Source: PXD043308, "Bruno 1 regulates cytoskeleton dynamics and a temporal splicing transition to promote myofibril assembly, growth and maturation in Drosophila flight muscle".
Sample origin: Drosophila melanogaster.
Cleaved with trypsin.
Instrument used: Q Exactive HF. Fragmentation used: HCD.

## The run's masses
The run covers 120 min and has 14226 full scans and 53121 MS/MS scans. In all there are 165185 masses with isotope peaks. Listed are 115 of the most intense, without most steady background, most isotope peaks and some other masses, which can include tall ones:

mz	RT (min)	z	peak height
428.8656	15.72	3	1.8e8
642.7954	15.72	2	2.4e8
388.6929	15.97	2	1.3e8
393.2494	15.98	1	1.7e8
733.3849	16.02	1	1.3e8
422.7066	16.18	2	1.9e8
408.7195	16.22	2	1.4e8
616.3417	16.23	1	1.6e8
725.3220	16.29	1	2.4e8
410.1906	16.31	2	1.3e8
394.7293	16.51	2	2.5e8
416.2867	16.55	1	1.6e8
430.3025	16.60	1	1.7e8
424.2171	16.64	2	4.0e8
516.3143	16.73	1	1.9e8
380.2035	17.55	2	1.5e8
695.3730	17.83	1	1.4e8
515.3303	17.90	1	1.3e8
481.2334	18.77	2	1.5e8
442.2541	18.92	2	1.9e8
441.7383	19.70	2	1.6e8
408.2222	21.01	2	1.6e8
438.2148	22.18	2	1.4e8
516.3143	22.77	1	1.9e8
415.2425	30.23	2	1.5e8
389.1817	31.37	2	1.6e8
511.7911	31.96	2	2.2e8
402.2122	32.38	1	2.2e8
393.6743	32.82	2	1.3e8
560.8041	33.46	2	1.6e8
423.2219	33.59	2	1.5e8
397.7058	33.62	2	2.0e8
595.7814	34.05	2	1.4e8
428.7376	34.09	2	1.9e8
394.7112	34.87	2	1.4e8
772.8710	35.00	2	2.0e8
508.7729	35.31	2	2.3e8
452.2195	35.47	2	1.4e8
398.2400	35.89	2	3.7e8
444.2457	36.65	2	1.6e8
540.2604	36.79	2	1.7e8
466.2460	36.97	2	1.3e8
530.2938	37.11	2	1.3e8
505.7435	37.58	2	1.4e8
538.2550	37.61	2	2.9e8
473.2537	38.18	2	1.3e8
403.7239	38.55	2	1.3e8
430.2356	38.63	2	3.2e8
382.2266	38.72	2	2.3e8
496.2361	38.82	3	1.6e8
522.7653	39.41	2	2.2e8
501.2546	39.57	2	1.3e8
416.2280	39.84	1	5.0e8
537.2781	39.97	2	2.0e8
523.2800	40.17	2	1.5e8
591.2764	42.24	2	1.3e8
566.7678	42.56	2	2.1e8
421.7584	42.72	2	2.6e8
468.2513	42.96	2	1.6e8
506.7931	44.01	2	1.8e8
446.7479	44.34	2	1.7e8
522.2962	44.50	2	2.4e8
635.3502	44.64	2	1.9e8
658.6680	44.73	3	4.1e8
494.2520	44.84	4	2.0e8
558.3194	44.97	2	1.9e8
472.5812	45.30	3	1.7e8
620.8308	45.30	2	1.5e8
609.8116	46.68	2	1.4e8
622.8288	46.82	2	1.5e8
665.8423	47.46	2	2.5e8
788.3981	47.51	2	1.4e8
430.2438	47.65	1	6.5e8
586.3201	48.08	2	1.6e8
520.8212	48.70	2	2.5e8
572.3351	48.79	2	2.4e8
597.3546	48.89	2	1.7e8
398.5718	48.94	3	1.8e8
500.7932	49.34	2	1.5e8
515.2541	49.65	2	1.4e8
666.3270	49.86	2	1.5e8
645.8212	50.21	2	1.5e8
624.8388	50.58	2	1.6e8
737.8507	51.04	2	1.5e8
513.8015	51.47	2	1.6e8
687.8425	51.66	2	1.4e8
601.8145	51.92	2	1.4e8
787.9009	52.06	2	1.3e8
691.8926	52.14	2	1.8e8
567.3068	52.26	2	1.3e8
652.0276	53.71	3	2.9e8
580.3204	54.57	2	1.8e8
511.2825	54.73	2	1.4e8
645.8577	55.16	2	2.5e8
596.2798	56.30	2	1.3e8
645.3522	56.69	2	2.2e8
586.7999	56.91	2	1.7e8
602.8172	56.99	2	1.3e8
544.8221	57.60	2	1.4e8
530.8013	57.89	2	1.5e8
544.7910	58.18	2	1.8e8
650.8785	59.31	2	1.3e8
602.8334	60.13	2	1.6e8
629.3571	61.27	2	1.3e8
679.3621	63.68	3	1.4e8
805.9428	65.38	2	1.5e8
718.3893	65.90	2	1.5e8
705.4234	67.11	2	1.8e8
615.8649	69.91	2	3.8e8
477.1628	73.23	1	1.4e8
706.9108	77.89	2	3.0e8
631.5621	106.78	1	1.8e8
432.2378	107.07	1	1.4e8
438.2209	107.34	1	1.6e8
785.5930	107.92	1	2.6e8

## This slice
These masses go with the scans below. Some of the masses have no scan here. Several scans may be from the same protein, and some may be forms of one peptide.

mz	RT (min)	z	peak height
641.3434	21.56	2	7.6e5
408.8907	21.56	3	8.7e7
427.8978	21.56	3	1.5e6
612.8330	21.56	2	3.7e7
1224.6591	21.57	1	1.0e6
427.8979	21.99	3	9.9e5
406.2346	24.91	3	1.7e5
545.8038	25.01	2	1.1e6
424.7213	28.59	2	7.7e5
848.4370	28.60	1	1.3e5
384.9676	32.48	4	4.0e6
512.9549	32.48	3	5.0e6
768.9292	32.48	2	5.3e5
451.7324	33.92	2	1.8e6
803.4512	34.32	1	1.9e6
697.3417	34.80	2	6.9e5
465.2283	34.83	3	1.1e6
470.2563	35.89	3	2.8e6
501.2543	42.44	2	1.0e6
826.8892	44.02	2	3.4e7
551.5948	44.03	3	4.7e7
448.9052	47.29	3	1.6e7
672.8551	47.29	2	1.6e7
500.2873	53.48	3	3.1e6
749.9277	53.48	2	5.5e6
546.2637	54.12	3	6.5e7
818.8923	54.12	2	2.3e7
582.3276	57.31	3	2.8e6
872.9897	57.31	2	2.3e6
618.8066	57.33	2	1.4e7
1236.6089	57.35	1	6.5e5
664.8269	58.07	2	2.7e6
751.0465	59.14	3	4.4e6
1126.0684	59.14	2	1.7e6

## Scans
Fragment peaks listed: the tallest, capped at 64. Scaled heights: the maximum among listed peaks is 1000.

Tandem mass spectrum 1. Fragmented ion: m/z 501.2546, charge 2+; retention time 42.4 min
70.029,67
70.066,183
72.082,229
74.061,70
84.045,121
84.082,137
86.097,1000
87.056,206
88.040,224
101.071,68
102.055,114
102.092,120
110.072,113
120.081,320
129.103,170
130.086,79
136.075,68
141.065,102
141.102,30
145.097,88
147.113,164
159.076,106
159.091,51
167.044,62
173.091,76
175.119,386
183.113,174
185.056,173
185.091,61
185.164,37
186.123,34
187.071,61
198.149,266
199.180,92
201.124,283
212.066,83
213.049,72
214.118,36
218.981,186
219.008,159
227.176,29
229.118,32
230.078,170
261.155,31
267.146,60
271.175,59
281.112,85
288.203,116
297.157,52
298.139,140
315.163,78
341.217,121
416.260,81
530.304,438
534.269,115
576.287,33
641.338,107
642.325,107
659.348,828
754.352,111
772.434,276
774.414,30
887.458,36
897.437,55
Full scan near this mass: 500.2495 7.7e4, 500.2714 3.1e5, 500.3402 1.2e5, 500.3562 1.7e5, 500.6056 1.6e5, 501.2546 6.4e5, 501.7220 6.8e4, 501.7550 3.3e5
Fragment assignments: [(175.119, "y1+"), (288.203, "y2+"), (416.260, "y3+"), (530.304, "y4+"), (659.348, "y5+"), (772.434, "y6+"), (887.458, "y7+"), (230.078, "b2+"), (271.175, "y2-NH3+"), (641.338, "y5-H2O+"), (642.325, "y5-NH3+"), (212.066, "b2-H2O+"), (213.049, "b2-NH3+"), (87.056, "a1+"), (315.163, "a3+"), (201.124, "int DL-CO"), (229.118, "int DL"), (84.045, "immonium E-H2O"), (86.097, "immonium L/I"), (88.040, "immonium D"), (101.071, "immonium Q"), (102.055, "immonium E")]
Sequence: NDLENQLR (confident)

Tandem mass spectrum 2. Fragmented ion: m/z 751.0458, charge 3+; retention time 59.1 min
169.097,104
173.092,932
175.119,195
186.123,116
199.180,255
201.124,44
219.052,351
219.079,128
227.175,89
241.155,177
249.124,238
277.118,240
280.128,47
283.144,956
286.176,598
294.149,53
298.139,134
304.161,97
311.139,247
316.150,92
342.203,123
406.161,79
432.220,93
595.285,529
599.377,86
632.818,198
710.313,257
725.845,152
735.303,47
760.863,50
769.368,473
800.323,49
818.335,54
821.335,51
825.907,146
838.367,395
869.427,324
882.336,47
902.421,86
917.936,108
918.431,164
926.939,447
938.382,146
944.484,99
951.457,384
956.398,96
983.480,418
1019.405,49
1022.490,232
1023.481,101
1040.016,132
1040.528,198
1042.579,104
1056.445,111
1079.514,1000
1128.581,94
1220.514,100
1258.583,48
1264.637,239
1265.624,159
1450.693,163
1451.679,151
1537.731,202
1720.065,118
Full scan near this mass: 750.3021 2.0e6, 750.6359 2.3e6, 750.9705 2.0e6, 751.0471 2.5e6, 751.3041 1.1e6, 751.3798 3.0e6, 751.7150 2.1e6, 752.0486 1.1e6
Fragment assignments: [(175.119, "y1+"), (304.161, "y2+"), (432.220, "y3+"), (595.285, "y4+"), (710.313, "y5+"), (838.367, "y6+"), (951.457, "y7+"), (1022.490, "y8+"), (1079.514, "y9+"), (1264.637, "y10+"), (632.818, "y10++"), (1450.693, "y12+"), (725.845, "y12++"), (1537.731, "y13+"), (769.368, "y13++"), (825.907, "y14++"), (869.427, "y15++"), (926.939, "y16++"), (983.480, "y17++"), (1040.016, "y18++"), (173.092, "b2+"), (286.176, "b3+"), (821.335, "y6-NH3+"), (760.863, "y13-NH3++"), (917.936, "y16-H2O++"), (918.431, "y16-NH3++"), (199.180, "int LL-CO"), (201.124, "int SL"), (227.175, "int LL"), (298.139, "int LDS-H2O"), (316.150, "int LDS"), (342.203, "int LLD")]
Sequence: TALLDSLSGEK[+57.0215]GALQDYQER (fairly confident)

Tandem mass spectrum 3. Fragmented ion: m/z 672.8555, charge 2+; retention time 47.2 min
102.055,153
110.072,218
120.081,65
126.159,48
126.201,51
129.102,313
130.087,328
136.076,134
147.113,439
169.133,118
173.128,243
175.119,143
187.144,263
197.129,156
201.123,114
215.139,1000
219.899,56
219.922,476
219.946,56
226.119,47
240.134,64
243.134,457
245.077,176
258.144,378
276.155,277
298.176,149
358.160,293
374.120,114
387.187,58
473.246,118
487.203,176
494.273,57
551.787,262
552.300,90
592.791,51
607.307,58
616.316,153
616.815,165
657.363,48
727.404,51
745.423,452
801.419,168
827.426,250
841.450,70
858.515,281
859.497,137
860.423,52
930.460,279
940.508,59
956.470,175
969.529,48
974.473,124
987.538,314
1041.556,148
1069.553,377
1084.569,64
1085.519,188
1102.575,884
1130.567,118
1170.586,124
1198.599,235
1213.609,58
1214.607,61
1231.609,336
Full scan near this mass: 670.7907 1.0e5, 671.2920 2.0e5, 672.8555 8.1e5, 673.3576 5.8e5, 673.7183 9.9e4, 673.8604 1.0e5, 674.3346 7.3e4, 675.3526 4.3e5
Fragment assignments: [(147.113, "y1+"), (276.155, "y2+"), (745.423, "y6+"), (858.515, "y7+"), (987.538, "y8+"), (494.273, "y8++"), (1102.575, "y9+"), (551.787, "y9++"), (1231.609, "y10+"), (616.316, "y10++"), (243.134, "b2+"), (358.160, "b3+"), (487.203, "b4+"), (827.426, "b7+"), (940.508, "b8+"), (1069.553, "b9+"), (1198.599, "b10+"), (129.102, "y1-H2O+"), (130.087, "y1-NH3+"), (258.144, "y2-H2O+"), (387.187, "y3-H2O+"), (657.363, "y5-NH3+"), (727.404, "y6-H2O+"), (969.529, "y8-H2O+"), (1084.569, "y9-H2O+"), (1213.609, "y10-H2O+"), (1214.607, "y10-NH3+"), (607.307, "y10-H2O++"), (215.139, "a2+"), (1041.556, "a9+"), (245.077, "int ED"), (374.120, "int EDE"), (102.055, "immonium E"), (616.815, "y10++ isotope")]
Sequence: IEDEIARLEEK (confident)

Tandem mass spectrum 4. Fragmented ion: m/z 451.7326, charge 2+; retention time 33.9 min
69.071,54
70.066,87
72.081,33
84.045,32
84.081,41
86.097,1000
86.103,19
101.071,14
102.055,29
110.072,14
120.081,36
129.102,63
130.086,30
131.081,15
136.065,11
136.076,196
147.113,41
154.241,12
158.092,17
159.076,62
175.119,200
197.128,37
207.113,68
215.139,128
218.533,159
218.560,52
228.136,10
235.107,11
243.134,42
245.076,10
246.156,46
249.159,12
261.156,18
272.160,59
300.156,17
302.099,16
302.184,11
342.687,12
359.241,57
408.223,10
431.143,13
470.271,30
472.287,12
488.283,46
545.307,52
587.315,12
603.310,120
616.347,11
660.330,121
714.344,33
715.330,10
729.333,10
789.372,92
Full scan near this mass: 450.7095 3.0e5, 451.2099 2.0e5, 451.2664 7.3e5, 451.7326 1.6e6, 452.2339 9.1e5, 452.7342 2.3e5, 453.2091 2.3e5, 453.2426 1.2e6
Fragment assignments: [(175.119, "y1+"), (246.156, "y2+"), (359.241, "y3+"), (488.283, "y4+"), (603.310, "y5+"), (300.156, "b2+"), (158.092, "y1-NH3+"), (470.271, "y4-H2O+"), (714.344, "y6-H2O+"), (715.330, "y6-NH3+"), (272.160, "a2+"), (215.139, "int EI-CO"), (243.134, "int EI"), (245.076, "int ED"), (84.045, "immonium E-H2O"), (86.097, "immonium L/I"), (102.055, "immonium E")]
Sequence: [+57.0215]-IEDEIAR (doubtful); else IED[+57.0215]EIAR (doubtful); else IE[+57.0215]DEIAR (doubtful); else IEDE[+57.0215]IAR (doubtful)

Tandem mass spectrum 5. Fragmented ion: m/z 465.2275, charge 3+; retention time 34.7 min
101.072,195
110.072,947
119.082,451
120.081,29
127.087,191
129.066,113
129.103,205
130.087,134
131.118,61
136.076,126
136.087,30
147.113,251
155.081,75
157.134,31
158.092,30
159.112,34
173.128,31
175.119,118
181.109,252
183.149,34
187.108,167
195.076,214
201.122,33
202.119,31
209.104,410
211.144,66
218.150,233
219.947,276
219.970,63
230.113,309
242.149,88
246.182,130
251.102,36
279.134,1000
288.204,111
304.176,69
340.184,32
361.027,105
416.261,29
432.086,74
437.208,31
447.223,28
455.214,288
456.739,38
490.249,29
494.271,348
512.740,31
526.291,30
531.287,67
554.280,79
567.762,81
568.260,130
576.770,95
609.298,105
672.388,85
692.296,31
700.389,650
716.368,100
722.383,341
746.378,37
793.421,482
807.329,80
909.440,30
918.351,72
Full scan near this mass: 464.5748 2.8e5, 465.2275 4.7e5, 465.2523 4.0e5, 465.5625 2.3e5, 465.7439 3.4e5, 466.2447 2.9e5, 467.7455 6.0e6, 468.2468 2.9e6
Fragment assignments: [(147.113, "y1+"), (218.150, "y2+"), (746.378, "y6+"), (909.440, "y7+"), (512.740, "y8++"), (576.770, "y9++"), (129.066, "b2+"), (242.149, "b3+"), (129.103, "y1-H2O+"), (130.087, "y1-NH3+"), (201.122, "y2-NH3+"), (567.762, "y9-H2O++"), (568.260, "y9-NH3++"), (101.072, "a2+"), (136.076, "immonium Y")]
Sequence: GALQDYQERN[+0.9840]AK (fairly confident); else GALQDYQ[+0.9840]ERNAK (doubtful)

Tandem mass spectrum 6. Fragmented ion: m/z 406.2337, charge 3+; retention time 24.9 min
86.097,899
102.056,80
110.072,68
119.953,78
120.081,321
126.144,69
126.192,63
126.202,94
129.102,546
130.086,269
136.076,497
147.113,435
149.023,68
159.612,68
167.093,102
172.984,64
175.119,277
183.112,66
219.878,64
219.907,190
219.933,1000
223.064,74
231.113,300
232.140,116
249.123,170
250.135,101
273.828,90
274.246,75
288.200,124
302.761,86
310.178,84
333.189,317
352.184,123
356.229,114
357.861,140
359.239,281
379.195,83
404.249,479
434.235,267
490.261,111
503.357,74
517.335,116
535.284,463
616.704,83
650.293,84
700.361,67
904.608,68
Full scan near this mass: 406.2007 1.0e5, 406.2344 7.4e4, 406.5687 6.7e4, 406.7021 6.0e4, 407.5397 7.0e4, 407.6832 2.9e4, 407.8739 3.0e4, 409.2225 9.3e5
Fragment assignments: [(147.113, "y1+"), (404.249, "y4+"), (517.335, "y5+"), (129.102, "b2++"), (700.361, "b6+"), (130.086, "y1-NH3+"), (86.097, "immonium L/I"), (102.056, "immonium E")]
Sequence: KKADQEISGLK (fairly confident)

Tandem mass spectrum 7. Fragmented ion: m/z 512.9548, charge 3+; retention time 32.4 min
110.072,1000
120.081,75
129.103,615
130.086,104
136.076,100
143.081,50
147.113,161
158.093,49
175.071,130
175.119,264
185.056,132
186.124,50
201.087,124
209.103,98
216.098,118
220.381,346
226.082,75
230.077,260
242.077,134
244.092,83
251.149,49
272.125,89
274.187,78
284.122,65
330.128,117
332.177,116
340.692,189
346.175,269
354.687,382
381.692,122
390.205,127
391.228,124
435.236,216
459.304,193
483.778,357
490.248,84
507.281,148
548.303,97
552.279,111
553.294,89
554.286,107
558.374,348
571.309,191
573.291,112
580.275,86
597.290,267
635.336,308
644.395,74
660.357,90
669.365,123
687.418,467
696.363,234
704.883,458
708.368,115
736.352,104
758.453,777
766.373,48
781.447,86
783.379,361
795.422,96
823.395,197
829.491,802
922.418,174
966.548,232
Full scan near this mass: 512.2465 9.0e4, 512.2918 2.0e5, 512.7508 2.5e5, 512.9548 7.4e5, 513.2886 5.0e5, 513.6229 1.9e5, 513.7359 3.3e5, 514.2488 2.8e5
Fragment assignments: [(175.119, "y1+"), (274.187, "y2+"), (459.304, "y3+"), (558.374, "y4+"), (687.418, "y5+"), (758.453, "y6+"), (829.491, "y7+"), (966.548, "y8+"), (483.778, "y8++"), (669.365, "y11++"), (704.883, "y12++"), (571.309, "b5+"), (708.368, "b6+"), (354.687, "b6++"), (390.205, "b7++"), (490.248, "b9++"), (158.093, "y1-NH3+"), (660.357, "y11-H2O++"), (696.363, "y12-NH3++"), (553.294, "b5-H2O+"), (554.286, "b5-NH3+"), (346.175, "b6-NH3++"), (381.692, "b7-NH3++"), (507.281, "precursor-NH3+++"), (143.081, "int AA"), (201.087, "int AE"), (209.103, "int HA"), (251.149, "int LH"), (272.125, "int AAE"), (330.128, "int AEE"), (110.072, "immonium H")]
Sequence: KAEELHAAEVK[+57.0215]VR (fairly confident)

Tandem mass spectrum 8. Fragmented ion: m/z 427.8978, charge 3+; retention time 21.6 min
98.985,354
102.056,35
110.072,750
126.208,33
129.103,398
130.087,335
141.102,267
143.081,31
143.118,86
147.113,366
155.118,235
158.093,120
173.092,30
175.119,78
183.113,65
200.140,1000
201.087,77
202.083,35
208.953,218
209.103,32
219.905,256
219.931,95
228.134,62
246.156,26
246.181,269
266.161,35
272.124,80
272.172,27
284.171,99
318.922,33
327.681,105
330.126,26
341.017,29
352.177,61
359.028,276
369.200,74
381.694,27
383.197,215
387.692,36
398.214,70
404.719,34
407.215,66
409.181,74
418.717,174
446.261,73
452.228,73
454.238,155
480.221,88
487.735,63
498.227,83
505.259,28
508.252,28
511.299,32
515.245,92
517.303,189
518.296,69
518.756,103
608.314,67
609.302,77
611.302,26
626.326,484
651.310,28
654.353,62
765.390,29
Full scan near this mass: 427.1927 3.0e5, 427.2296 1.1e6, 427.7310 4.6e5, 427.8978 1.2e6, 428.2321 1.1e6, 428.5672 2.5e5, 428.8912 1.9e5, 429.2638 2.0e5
Fragment assignments: [(147.113, "y1+"), (246.181, "y2+"), (446.261, "y4+"), (517.303, "y5+"), (654.353, "y6+"), (327.681, "y6++"), (200.140, "b2+"), (515.245, "b4+"), (765.390, "b6+"), (383.197, "b6++"), (418.717, "b7++"), (454.238, "b8++"), (518.756, "b9++"), (129.103, "y1-H2O+"), (130.087, "y1-NH3+"), (183.113, "b2-NH3+"), (611.302, "b5-NH3+"), (143.081, "int AA"), (173.092, "int AE-CO"), (201.087, "int AE"), (209.103, "int HA"), (272.124, "int AAE"), (409.181, "int HAAE"), (508.252, "int E[+57.0215]LHA"), (102.056, "immonium E"), (110.072, "immonium H")]
Sequence: KAEE[+57.0215]LHAAEVK (tentative); else KAE[+57.0215]ELHAAEVK (doubtful)

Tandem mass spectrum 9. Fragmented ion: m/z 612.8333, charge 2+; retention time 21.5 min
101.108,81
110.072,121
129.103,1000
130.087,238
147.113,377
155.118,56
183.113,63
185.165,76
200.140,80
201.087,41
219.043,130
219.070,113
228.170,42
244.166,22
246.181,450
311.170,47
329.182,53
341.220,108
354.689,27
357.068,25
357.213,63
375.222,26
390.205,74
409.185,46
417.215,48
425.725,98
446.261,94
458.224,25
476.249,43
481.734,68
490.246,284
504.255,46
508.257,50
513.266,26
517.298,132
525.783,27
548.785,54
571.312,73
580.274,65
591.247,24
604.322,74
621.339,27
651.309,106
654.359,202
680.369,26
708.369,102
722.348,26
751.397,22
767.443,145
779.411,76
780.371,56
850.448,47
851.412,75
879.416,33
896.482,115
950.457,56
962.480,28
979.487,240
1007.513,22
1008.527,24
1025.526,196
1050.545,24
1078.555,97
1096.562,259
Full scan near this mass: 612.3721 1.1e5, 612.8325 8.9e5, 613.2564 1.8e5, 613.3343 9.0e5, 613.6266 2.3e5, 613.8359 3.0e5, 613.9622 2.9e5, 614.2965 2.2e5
Compared with scan 7, the neutral mass is about 312.19 Da lighter. Recurring here: that scan's b5+, b6+, b6++, b7++ and b9++. Moved by the same mass: that scan's y3+ to 147.113 (y1+ here), y4+ to 246.181 (y2+ here), y5+ to 375.222 (y3+ here), y6+ to 446.261 (y4+ here), y7+ to 517.298 (y5+ here).
Fragment assignments: [(147.113, "y1+"), (246.181, "y2+"), (375.222, "y3+"), (446.261, "y4+"), (517.298, "y5+"), (654.359, "y6+"), (767.443, "y7+"), (896.482, "y8+"), (1025.526, "y9+"), (513.266, "y9++"), (1096.562, "y10+"), (548.785, "y10++"), (200.140, "b2+"), (329.182, "b3+"), (458.224, "b4+"), (571.312, "b5+"), (708.369, "b6+"), (354.689, "b6++"), (779.411, "b7+"), (390.205, "b7++"), (850.448, "b8+"), (425.725, "b8++"), (979.487, "b9+"), (490.246, "b9++"), (1078.555, "b10+"), (129.103, "y1-H2O+"), (130.087, "y1-NH3+"), (228.170, "y2-H2O+"), (357.213, "y3-H2O+"), (1007.513, "y9-H2O+"), (183.113, "b2-NH3+"), (311.170, "b3-H2O+"), (417.215, "b8-NH3++"), (481.734, "b9-NH3++"), (101.108, "a1+"), (680.369, "a6+"), (604.322, "precursor-NH3++"), (201.087, "int AE"), (409.185, "int HAAE"), (110.072, "immonium H")]
Sequence: KAEELHAAEVK (confident)

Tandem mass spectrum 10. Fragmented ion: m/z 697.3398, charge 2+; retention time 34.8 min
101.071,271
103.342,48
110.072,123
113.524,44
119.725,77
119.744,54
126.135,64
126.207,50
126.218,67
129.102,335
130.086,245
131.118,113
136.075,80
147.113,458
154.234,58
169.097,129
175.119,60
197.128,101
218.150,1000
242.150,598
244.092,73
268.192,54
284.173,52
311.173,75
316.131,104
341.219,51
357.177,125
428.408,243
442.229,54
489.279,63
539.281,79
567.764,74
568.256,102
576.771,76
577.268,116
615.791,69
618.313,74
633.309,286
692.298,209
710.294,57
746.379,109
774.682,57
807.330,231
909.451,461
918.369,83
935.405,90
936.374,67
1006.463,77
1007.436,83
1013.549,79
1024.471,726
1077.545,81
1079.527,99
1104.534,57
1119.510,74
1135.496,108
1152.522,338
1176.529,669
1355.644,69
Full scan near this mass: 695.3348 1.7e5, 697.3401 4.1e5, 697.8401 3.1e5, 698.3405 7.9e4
The same neutral mass as scan 5, in a different charge state and at about the same time. Recurring here: scan 5's b3+, y1+, y2+, y6+, y7+ and y9++.
Fragment assignments: [(147.113, "y1+"), (218.150, "y2+"), (489.279, "y4+"), (746.379, "y6+"), (909.451, "y7+"), (1024.471, "y8+"), (1152.522, "y9+"), (576.771, "y9++"), (633.309, "y10++"), (242.150, "b3+"), (1176.529, "b10+"), (129.102, "y1-H2O+"), (130.086, "y1-NH3+"), (1006.463, "y8-H2O+"), (1007.436, "y8-NH3+"), (1135.496, "y9-NH3+"), (567.764, "y9-H2O++"), (568.256, "y9-NH3++"), (101.071, "a2+"), (244.092, "int QD"), (357.177, "int LQD"), (136.075, "immonium Y")]
Sequence: GALQDYQERN[+0.9840]AK (confident)

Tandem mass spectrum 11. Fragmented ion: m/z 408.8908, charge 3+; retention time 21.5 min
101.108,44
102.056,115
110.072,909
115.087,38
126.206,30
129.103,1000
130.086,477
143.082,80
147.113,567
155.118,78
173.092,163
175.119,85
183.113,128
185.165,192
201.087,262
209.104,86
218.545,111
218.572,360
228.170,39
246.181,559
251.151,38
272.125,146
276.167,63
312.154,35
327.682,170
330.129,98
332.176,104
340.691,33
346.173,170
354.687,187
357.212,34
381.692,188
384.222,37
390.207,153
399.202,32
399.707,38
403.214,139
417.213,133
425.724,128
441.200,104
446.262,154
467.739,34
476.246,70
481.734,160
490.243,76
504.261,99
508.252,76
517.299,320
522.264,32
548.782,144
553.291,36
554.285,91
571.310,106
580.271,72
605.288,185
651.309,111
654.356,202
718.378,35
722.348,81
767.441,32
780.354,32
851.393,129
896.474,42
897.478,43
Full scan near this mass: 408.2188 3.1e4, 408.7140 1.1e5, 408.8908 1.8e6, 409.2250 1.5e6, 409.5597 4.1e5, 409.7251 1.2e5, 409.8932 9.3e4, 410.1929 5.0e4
Same neutral mass as scan 9, at another charge and at about the same time. The peaks in common include that scan's b9++, y1+, y2+, y4+, y5+, y6+, y7+ and y10++.
Fragment assignments: [(147.113, "y1+"), (246.181, "y2+"), (446.262, "y4+"), (517.299, "y5+"), (654.356, "y6+"), (327.682, "y6++"), (767.441, "y7+"), (384.222, "y7++"), (548.782, "y10++"), (571.310, "b5+"), (354.687, "b6++"), (390.207, "b7++"), (425.724, "b8++"), (490.243, "b9++"), (129.103, "y1-H2O+"), (130.086, "y1-NH3+"), (228.170, "y2-H2O+"), (357.212, "y3-H2O+"), (504.261, "y9-H2O++"), (183.113, "b2-NH3+"), (312.154, "b3-NH3+"), (441.200, "b4-NH3+"), (554.285, "b5-NH3+"), (346.173, "b6-NH3++"), (381.692, "b7-NH3++"), (417.213, "b8-NH3++"), (481.734, "b9-NH3++"), (101.108, "a1+"), (403.214, "precursor-NH3+++"), (115.087, "int AA-CO"), (143.082, "int AA"), (173.092, "int AE-CO"), (201.087, "int AE"), (209.104, "int HA"), (251.151, "int LH"), (272.125, "int AAE"), (330.129, "int AEE"), (102.056, "immonium E"), (110.072, "immonium H")]
Sequence: KAEELHAAEVK (confident)

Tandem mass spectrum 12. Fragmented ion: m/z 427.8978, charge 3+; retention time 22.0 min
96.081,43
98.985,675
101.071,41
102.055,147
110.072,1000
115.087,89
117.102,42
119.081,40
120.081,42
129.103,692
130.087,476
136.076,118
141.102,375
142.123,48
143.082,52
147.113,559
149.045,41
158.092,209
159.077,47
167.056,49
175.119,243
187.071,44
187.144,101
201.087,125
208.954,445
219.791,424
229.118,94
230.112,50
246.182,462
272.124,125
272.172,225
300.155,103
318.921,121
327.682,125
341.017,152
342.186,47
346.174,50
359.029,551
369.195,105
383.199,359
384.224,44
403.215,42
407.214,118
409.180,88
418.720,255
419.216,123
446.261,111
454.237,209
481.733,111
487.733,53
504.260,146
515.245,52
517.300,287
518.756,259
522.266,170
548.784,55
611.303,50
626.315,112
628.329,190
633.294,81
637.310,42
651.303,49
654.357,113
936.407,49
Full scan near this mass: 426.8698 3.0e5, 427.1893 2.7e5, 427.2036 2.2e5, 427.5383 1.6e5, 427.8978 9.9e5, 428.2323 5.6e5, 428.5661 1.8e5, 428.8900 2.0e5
Relative to scan 9, the neutral mass is about 57.02 Da heavier. Shared peaks include that scan's y1+, y2+, y4+, y5+, y6+ and y10++. Moved by the same mass, divided by the ion's charge: scan 9's b4+ to 515.245, b5+ to 628.329, b6++ to 383.199, b7++ to 418.720, b8++ to 454.237.
Fragment assignments: [(147.113, "y1+"), (246.182, "y2+"), (446.261, "y4+"), (517.300, "y5+"), (654.357, "y6+"), (327.682, "y6++"), (384.224, "y7++"), (548.784, "y10++"), (515.245, "b4+"), (628.329, "b5+"), (383.199, "b6++"), (418.720, "b7++"), (454.237, "b8++"), (518.756, "b9++"), (129.103, "y1-H2O+"), (130.087, "y1-NH3+"), (504.260, "y9-H2O++"), (120.081, "b2-H2O++"), (611.303, "b5-NH3+"), (115.087, "int AA-CO"), (143.082, "int AA"), (201.087, "int AE"), (229.118, "int EV"), (272.124, "int AAE"), (300.155, "int AEV"), (409.180, "int HAAE"), (102.055, "immonium E"), (110.072, "immonium H")]
Sequence: K[+57.0215]AEELHAAEVK (tentative); else [+57.0215]-KAEELHAAEVK (doubtful)

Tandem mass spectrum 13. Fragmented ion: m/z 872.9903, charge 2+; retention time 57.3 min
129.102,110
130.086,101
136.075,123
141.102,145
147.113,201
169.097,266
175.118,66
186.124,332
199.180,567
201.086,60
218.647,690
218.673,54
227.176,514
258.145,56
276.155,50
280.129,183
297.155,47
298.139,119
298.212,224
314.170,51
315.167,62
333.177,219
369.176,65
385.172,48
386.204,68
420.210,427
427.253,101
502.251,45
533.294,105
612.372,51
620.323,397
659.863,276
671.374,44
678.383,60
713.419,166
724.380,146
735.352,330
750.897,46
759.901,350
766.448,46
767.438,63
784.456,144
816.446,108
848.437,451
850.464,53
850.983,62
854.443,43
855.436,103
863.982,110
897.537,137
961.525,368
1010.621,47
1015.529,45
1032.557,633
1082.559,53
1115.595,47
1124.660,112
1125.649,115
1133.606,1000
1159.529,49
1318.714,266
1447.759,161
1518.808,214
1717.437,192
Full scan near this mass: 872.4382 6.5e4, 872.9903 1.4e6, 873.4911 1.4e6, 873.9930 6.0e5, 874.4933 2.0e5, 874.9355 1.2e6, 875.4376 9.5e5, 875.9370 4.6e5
Fragment assignments: [(147.113, "y1+"), (276.155, "y2+"), (333.177, "y3+"), (420.210, "y4+"), (533.294, "y5+"), (620.323, "y6+"), (735.352, "y7+"), (848.437, "y8+"), (961.525, "y9+"), (1032.557, "y10+"), (1133.606, "y11+"), (1318.714, "y12+"), (659.863, "y12++"), (1447.759, "y13+"), (724.380, "y13++"), (1518.808, "y14+"), (759.901, "y14++"), (816.446, "y15++"), (227.176, "b2+"), (298.212, "b3+"), (427.253, "b4+"), (612.372, "b5+"), (713.419, "b6+"), (784.456, "b7+"), (897.537, "b8+"), (1010.621, "b9+"), (1125.649, "b10+"), (129.102, "y1-H2O+"), (130.086, "y1-NH3+"), (258.145, "y2-H2O+"), (315.167, "y3-H2O+"), (1015.529, "y10-NH3+"), (1115.595, "y11-H2O+"), (750.897, "y14-H2O++"), (766.448, "b7-H2O+"), (767.438, "b7-NH3+"), (199.180, "a2+"), (863.982, "precursor-H2O++"), (201.086, "int AE"), (314.170, "int LAE"), (386.204, "int AEK[+57.0215]")]
Sequence: LLAEK[+57.0215]TALLDSLSGEK (fairly confident)

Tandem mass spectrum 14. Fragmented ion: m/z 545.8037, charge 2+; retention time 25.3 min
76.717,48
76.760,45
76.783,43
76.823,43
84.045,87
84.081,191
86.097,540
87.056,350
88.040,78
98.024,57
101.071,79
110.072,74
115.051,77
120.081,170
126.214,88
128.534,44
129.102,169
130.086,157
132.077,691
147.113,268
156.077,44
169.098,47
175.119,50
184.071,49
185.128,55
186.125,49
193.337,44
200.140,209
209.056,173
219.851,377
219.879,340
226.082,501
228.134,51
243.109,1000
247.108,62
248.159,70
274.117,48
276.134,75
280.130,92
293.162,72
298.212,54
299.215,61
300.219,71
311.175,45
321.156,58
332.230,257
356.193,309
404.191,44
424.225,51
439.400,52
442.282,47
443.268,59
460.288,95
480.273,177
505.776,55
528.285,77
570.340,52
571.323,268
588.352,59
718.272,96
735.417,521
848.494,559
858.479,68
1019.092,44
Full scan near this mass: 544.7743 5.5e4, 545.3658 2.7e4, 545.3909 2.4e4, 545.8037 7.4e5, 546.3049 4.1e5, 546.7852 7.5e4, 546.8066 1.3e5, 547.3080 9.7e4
Fragment assignments: [(147.113, "y1+"), (332.230, "y2+"), (460.288, "y3+"), (588.352, "y4+"), (735.417, "y5+"), (848.494, "y6+"), (243.109, "b2+"), (356.193, "b3+"), (129.102, "y1-H2O+"), (130.086, "y1-NH3+"), (570.340, "y4-H2O+"), (571.323, "y4-NH3+"), (480.273, "y7-NH3++"), (226.082, "b2-NH3+"), (87.056, "a1+"), (276.134, "int FQ"), (404.191, "int FQQ"), (84.045, "immonium Q-NH3"), (84.081, "immonium K-NH3"), (86.097, "immonium L/I"), (101.071, "immonium Q"), (120.081, "immonium F")]
Sequence: NQLFQQK[+57.0215]K (fairly confident)

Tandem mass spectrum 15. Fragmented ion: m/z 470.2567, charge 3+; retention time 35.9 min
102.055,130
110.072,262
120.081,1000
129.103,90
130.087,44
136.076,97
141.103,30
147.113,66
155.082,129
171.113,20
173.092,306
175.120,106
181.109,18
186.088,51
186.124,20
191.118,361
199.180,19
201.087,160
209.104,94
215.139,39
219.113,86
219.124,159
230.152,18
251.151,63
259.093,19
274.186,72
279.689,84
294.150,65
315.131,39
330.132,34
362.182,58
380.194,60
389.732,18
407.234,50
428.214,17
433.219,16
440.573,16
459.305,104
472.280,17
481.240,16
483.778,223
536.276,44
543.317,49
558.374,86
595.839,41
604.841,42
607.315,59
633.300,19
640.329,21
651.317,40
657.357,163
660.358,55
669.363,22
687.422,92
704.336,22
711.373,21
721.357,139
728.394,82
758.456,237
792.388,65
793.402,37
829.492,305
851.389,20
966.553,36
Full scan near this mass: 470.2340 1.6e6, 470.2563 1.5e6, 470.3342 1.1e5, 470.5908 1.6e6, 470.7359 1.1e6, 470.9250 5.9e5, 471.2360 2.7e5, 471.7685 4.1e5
Against scan 7, this peptide measures about 128.09 Da lighter. Shared peaks include that scan's y3+, y4+, y5+, y6+, y7+, y8+, y8++ and y11++.
Fragment assignments: [(175.120, "y1+"), (274.186, "y2+"), (459.305, "y3+"), (230.152, "y3++"), (558.374, "y4+"), (279.689, "y4++"), (687.422, "y5+"), (758.456, "y6+"), (829.492, "y7+"), (966.553, "y8+"), (483.778, "y8++"), (604.841, "y10++"), (669.363, "y11++"), (201.087, "b2+"), (330.132, "b3+"), (651.317, "b6+"), (851.389, "b8+"), (595.839, "y10-H2O++"), (660.358, "y11-H2O++"), (633.300, "b6-H2O+"), (704.336, "b7-H2O+"), (173.092, "a2+"), (362.182, "int ELH-H2O"), (380.194, "int ELH"), (102.055, "immonium E"), (110.072, "immonium H")]
Sequence: AEELHAAEVK[+57.0215]VR (fairly confident)

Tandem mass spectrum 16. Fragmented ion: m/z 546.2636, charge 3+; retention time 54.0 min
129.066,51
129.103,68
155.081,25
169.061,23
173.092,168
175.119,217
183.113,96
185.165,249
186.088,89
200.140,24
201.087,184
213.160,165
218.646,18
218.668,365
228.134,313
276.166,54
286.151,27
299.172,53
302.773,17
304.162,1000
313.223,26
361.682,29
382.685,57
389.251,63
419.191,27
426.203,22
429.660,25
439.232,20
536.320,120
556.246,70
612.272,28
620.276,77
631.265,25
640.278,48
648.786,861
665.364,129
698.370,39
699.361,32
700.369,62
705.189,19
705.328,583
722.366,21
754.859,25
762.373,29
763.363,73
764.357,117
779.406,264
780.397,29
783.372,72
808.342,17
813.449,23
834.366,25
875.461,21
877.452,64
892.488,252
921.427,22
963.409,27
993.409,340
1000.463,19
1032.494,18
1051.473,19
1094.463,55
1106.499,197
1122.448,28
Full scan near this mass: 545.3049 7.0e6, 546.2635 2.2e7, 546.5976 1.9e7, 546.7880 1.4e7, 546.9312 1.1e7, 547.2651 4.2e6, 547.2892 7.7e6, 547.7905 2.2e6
Fragment assignments: [(175.119, "y1+"), (304.162, "y2+"), (419.191, "y3+"), (361.682, "y5++"), (426.203, "y6++"), (556.246, "y8++"), (620.276, "y9++"), (648.786, "y10++"), (705.328, "y11++"), (754.859, "y12++"), (783.372, "y13++"), (129.066, "b2+"), (228.134, "b3+"), (286.151, "y2-H2O+"), (963.409, "y7-NH3+"), (1094.463, "y8-NH3+"), (640.278, "y10-NH3++"), (200.140, "a3+"), (185.165, "int VL-CO"), (186.088, "int GQ"), (213.160, "int VL"), (299.172, "int LGQ")]
Sequence: AGVLGQMEEFRDER (confident)
Likely also present: AELNEFLTR/2 at m/z 546.79, with b2+ 201.087, y2+ 276.166, y3+ 389.251, y4+ 536.320, y5+ 665.364, y6+ 779.406, y7+ 892.488

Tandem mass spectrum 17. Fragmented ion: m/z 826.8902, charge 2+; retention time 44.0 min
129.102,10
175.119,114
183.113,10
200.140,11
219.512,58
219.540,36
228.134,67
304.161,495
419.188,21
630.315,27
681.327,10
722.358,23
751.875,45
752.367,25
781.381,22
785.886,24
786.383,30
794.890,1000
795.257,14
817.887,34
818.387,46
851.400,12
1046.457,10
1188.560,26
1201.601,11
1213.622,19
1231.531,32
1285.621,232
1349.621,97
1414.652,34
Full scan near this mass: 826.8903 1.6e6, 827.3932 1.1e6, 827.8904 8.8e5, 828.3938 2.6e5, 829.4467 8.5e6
Relative to scan 16, this peptide measures about 16.00 Da heavier. Recurring here: scan 16's b3+, y1+, y2+ and y3+.
Fragment assignments: [(175.119, "y1+"), (304.161, "y2+"), (419.188, "y3+"), (722.358, "y5+"), (851.400, "y6+"), (228.134, "b3+"), (1349.621, "b12+"), (1285.621, "b12-CH4SO+"), (1414.652, "b13-CH4SO+"), (200.140, "a3+"), (794.890, "precursor-CH4SO++"), (817.887, "precursor-H2O++"), (818.387, "precursor-H2O++ isotope")]
Sequence: AGVLGQM[+15.9949]EEFRDER (fairly confident)

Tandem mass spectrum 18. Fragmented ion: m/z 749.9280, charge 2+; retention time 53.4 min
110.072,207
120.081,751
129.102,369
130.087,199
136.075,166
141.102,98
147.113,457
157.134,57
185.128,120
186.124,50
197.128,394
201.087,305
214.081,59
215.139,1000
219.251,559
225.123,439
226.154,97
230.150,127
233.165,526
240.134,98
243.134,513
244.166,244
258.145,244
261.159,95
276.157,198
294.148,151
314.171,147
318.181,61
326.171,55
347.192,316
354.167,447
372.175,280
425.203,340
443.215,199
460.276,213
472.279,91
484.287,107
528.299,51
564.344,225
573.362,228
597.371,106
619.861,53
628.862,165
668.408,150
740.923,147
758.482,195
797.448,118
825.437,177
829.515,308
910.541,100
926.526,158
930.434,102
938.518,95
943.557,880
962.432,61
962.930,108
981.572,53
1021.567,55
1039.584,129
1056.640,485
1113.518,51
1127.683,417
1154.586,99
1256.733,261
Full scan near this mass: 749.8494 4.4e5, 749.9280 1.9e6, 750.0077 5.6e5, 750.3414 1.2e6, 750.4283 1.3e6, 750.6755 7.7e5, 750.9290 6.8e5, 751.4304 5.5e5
Fragment assignments: [(147.113, "y1+"), (276.157, "y2+"), (347.192, "y3+"), (460.276, "y4+"), (573.362, "y5+"), (758.482, "y6+"), (829.515, "y7+"), (943.557, "y8+"), (472.279, "y8++"), (1056.640, "y9+"), (1127.683, "y10+"), (564.344, "y10++"), (1256.733, "y11+"), (628.862, "y11++"), (243.134, "b2+"), (372.175, "b3+"), (443.215, "b4+"), (1039.584, "b9+"), (129.102, "y1-H2O+"), (130.087, "y1-NH3+"), (258.145, "y2-H2O+"), (926.526, "y8-NH3+"), (619.861, "y11-H2O++"), (225.123, "b2-H2O+"), (354.167, "b3-H2O+"), (425.203, "b4-H2O+"), (1021.567, "b9-H2O+"), (215.139, "a2+"), (740.923, "precursor-H2O++"), (157.134, "int AL-CO"), (185.128, "int AL"), (201.087, "int EA"), (314.171, "int LEA"), (484.287, "int LNAK[+57.0215]")]
Sequence: ELEALNAK[+57.0215]LLAEK (fairly confident)

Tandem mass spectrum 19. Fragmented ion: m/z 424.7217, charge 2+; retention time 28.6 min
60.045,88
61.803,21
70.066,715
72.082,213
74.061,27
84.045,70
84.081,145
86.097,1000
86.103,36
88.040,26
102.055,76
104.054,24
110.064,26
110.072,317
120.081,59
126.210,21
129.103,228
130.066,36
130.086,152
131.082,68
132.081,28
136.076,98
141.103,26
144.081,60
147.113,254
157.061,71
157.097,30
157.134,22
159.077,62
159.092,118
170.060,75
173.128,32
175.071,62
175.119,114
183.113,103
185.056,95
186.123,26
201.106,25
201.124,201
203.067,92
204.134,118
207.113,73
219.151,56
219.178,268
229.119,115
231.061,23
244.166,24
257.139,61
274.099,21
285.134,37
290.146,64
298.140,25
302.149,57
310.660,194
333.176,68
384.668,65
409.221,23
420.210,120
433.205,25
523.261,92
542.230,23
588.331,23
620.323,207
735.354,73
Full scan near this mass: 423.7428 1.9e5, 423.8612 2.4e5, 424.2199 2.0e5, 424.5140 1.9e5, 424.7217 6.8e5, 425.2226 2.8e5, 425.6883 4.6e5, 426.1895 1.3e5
Against scan 13, this peptide measures about 896.54 Da lighter. Shared peaks include scan 13's y1+, y3+, y4+, y6+ and y7+. Moved by the same mass: scan 13's b10+ to 229.119 (b2+ here).
Fragment assignments: [(147.113, "y1+"), (333.176, "y3+"), (420.210, "y4+"), (620.323, "y6+"), (735.354, "y7+"), (229.119, "b2+"), (129.103, "y1-H2O+"), (130.086, "y1-NH3+"), (298.140, "b3-H2O+"), (201.124, "a2+"), (60.045, "immonium S"), (84.045, "immonium E-H2O"), (84.081, "immonium K-NH3"), (86.097, "immonium L/I"), (88.040, "immonium D"), (102.055, "immonium E")]
Sequence: LDSLSGEK (confident)

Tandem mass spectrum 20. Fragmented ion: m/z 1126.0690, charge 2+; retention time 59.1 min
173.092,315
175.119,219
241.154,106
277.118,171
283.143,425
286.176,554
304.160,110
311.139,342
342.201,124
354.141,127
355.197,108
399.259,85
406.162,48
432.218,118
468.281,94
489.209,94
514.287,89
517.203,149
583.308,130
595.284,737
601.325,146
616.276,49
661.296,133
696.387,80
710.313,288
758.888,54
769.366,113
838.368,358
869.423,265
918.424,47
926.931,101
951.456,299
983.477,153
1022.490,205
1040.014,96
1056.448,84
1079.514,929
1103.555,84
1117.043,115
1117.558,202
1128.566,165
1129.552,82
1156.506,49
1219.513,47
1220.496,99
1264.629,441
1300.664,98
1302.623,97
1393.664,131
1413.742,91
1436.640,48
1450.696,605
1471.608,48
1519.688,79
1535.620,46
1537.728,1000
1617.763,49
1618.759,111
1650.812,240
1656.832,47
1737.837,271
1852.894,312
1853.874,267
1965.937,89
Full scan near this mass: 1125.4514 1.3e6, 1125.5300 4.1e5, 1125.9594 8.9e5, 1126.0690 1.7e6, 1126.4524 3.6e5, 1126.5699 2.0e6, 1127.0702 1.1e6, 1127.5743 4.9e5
The same neutral mass as scan 2, at another charge and at about the same time. Recurring here: scan 2's y10+, y12+, y13+, y13++, y15++, y16++, y17++ and y18++.
Fragment assignments: [(175.119, "y1+"), (304.160, "y2+"), (432.218, "y3+"), (595.284, "y4+"), (710.313, "y5+"), (838.368, "y6+"), (951.456, "y7+"), (1022.490, "y8+"), (1079.514, "y9+"), (1264.629, "y10+"), (1393.664, "y11+"), (1450.696, "y12+"), (1537.728, "y13+"), (769.366, "y13++"), (1650.812, "y14+"), (1737.837, "y15+"), (869.423, "y15++"), (1852.894, "y16+"), (926.931, "y16++"), (1965.937, "y17+"), (983.477, "y17++"), (1040.014, "y18++"), (173.092, "b2+"), (286.176, "b3+"), (399.259, "b4+"), (514.287, "b5+"), (601.325, "b6+"), (1300.664, "b13+"), (1413.742, "b14+"), (1656.832, "b16+"), (1519.688, "y13-H2O+"), (918.424, "y16-NH3++"), (583.308, "b6-H2O+"), (696.387, "b7-H2O+"), (1117.043, "precursor-H2O++"), (1117.558, "precursor-NH3++"), (342.201, "int LLD")]
Sequence: TALLDSLSGEK[+57.0215]GALQDYQER (fairly confident)

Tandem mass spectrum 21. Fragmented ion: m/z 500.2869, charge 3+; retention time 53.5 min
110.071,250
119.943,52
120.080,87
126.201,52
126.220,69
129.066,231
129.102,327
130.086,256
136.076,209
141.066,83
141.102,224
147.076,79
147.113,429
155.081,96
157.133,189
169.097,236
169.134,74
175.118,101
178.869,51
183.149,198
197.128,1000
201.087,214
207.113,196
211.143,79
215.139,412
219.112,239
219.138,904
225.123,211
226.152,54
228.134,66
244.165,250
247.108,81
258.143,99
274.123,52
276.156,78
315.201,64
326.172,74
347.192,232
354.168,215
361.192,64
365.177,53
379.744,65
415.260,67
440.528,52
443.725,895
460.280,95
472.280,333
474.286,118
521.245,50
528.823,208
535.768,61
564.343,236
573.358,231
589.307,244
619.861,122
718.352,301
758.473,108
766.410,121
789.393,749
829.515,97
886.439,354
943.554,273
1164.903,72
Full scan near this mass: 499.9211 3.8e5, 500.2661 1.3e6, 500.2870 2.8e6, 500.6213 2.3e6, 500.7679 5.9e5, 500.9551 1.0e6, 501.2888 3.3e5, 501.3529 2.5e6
Same neutral mass as scan 18, in a different charge state and at about the same time. Recurring here: that scan's y3+, y4+, y5+, y6+, y7+, y8+, y8++ and y10++.
Fragment assignments: [(147.113, "y1+"), (276.156, "y2+"), (347.192, "y3+"), (460.280, "y4+"), (573.358, "y5+"), (758.473, "y6+"), (379.744, "y6++"), (829.515, "y7+"), (415.260, "y7++"), (943.554, "y8+"), (472.280, "y8++"), (528.823, "y9++"), (564.343, "y10++"), (129.102, "y1-H2O+"), (130.086, "y1-NH3+"), (258.143, "y2-H2O+"), (619.861, "y11-H2O++"), (225.123, "b2-H2O+"), (354.168, "b3-H2O+"), (215.139, "a2+")]
Sequence: ELEALNAK[+57.0215]LLAEK (fairly confident)

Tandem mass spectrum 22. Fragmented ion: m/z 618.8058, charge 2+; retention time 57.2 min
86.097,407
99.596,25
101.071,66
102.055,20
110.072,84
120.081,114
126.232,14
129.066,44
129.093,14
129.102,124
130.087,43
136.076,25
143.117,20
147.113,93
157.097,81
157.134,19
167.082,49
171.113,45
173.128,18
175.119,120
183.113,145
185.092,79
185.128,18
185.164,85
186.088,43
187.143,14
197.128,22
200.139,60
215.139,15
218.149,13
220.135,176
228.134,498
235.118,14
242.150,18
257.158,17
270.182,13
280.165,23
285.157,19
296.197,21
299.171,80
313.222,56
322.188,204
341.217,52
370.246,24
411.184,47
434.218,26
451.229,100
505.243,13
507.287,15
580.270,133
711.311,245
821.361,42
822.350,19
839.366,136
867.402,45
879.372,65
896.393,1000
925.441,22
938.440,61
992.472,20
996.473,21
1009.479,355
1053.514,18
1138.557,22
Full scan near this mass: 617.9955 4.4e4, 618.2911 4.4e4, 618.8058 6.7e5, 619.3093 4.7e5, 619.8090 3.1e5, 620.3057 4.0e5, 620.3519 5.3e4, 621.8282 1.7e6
Against scan 16, this peptide measures about 400.17 Da lighter. Shared peaks include that scan's b2+, b3+ and y1+. Shifted by that mass, divided by the ion's charge: that scan's y11++ to 505.243 (y8++ here).
Fragment assignments: [(175.119, "y1+"), (322.188, "y2+"), (451.229, "y3+"), (580.270, "y4+"), (711.311, "y5+"), (839.366, "y6+"), (896.393, "y7+"), (1009.479, "y8+"), (505.243, "y8++"), (129.066, "b2+"), (228.134, "b3+"), (341.217, "b4+"), (821.361, "y6-H2O+"), (822.350, "y6-NH3+"), (411.184, "y6-H2O++"), (879.372, "y7-NH3+"), (101.071, "a2+"), (200.139, "a3+"), (313.222, "a4+"), (129.102, "int GV-CO"), (143.117, "int LG-CO"), (157.097, "int GV"), (171.113, "int LG"), (186.088, "int GQ"), (270.182, "int GVL"), (299.171, "int LGQ"), (86.097, "immonium L/I"), (102.055, "immonium E"), (120.081, "immonium F")]
Sequence: AGVLGQMEEFR (confident)

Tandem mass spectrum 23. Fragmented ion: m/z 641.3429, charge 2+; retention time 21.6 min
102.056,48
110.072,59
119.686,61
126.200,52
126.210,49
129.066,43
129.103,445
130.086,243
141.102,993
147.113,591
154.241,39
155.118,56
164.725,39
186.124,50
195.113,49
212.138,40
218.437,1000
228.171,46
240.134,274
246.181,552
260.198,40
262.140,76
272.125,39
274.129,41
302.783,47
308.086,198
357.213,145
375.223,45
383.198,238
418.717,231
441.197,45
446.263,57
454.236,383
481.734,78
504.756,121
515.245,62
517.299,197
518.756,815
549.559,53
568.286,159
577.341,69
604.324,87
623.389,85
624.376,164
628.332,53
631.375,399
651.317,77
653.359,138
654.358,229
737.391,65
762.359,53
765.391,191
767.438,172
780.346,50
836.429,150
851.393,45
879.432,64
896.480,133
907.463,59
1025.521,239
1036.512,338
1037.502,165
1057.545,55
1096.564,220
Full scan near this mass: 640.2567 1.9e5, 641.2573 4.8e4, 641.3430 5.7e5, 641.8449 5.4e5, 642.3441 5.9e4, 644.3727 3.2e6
Relative to scan 9, the neutral mass is about 57.02 Da heavier. Shared peaks include scan 9's y3+, y4+, y5+, y6+, y7+, y8+, y9+ and y10+. Moved by the same mass, divided by the ion's charge: scan 9's b4+ to 515.245, b5+ to 628.332, b6+ to 765.391, b6++ to 383.198, b7+ to 836.429.
Fragment assignments: [(147.113, "y1+"), (246.181, "y2+"), (375.223, "y3+"), (446.263, "y4+"), (517.299, "y5+"), (654.358, "y6+"), (767.438, "y7+"), (896.480, "y8+"), (1025.521, "y9+"), (1096.564, "y10+"), (515.245, "b4+"), (628.332, "b5+"), (765.391, "b6+"), (383.198, "b6++"), (836.429, "b7+"), (418.717, "b7++"), (907.463, "b8+"), (454.236, "b8++"), (1036.512, "b9+"), (518.756, "b9++"), (568.286, "b10++"), (129.103, "y1-H2O+"), (130.086, "y1-NH3+"), (228.171, "y2-H2O+"), (357.213, "y3-H2O+"), (504.756, "y9-NH3++"), (240.134, "b2-NH3+"), (737.391, "a6+"), (272.125, "int AAE"), (102.056, "immonium E"), (110.072, "immonium H")]
Sequence: K[+57.0215]AEELHAAEVK (leaning); else [+57.0215]-KAEELHAAEVK (doubtful)

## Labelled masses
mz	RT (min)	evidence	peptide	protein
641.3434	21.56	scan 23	K[+57.0215]AEELHAAEVK (site uncertain)	Mhc
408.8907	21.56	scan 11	KAEELHAAEVK	Mhc
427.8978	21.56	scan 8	KAEE[+57.0215]LHAAEVK (only a guess)	Mhc, if the peptide is right
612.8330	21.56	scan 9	KAEELHAAEVK	Mhc
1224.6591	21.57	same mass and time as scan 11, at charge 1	KAEELHAAEVK	Mhc
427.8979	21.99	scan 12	K[+57.0215]AEELHAAEVK (uncertain)	Mhc, if the peptide is right
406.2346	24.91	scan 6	KKADQEISGLK	Mhc
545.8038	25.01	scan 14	NQLFQQK[+57.0215]K	Mhc
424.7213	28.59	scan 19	LDSLSGEK	Mhc
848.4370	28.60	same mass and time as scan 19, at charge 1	LDSLSGEK	Mhc
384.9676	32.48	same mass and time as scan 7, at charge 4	KAEELHAAEVK[+57.0215]VR	Mhc
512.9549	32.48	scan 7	KAEELHAAEVK[+57.0215]VR	Mhc
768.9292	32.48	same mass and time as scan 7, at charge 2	KAEELHAAEVK[+57.0215]VR	Mhc
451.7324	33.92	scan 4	[+57.0215]-IEDEIAR (only a guess)	Mhc, if the peptide is right
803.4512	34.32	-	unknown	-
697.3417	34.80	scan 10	GALQDYQERN[+0.9840]AK	Mhc
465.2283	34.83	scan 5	GALQDYQERN[+0.9840]AK (site uncertain)	Mhc
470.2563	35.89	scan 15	AEELHAAEVK[+57.0215]VR	Mhc
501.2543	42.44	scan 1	NDLENQLR	Mhc
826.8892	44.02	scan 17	AGVLGQM[+15.9949]EEFRDER	Mhc
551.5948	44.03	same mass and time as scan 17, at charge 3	AGVLGQM[+15.9949]EEFRDER	Mhc
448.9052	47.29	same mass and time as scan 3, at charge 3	IEDEIARLEEK	Mhc
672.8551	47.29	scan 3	IEDEIARLEEK	Mhc
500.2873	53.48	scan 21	ELEALNAK[+57.0215]LLAEK	Mhc
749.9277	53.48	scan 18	ELEALNAK[+57.0215]LLAEK	Mhc
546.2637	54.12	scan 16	AGVLGQMEEFRDER	Mhc
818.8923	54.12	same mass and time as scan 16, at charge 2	AGVLGQMEEFRDER	Mhc
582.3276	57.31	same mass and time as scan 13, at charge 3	LLAEK[+57.0215]TALLDSLSGEK	Mhc
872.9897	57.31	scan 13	LLAEK[+57.0215]TALLDSLSGEK	Mhc
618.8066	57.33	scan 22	AGVLGQMEEFR	Mhc
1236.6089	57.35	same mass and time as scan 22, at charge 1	AGVLGQMEEFR	Mhc
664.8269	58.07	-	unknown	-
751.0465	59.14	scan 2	TALLDSLSGEK[+57.0215]GALQDYQER	Mhc
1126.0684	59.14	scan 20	TALLDSLSGEK[+57.0215]GALQDYQER	Mhc

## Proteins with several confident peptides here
- Scans 1, 2, 3, 5, 6, 7, 9, 10, 11, 13, 14, 15, 16, 17, 18, 19, 20, 21, 22 and 23: 14 peptides of Myosin heavy chain, muscle (Mhc, P05661). These scans cover residues 766-779, 844-854, 857-869, 871-906, 912-919 and 933-950 of its 1962 residues. Scans 4, 8 and 12 may belong here too.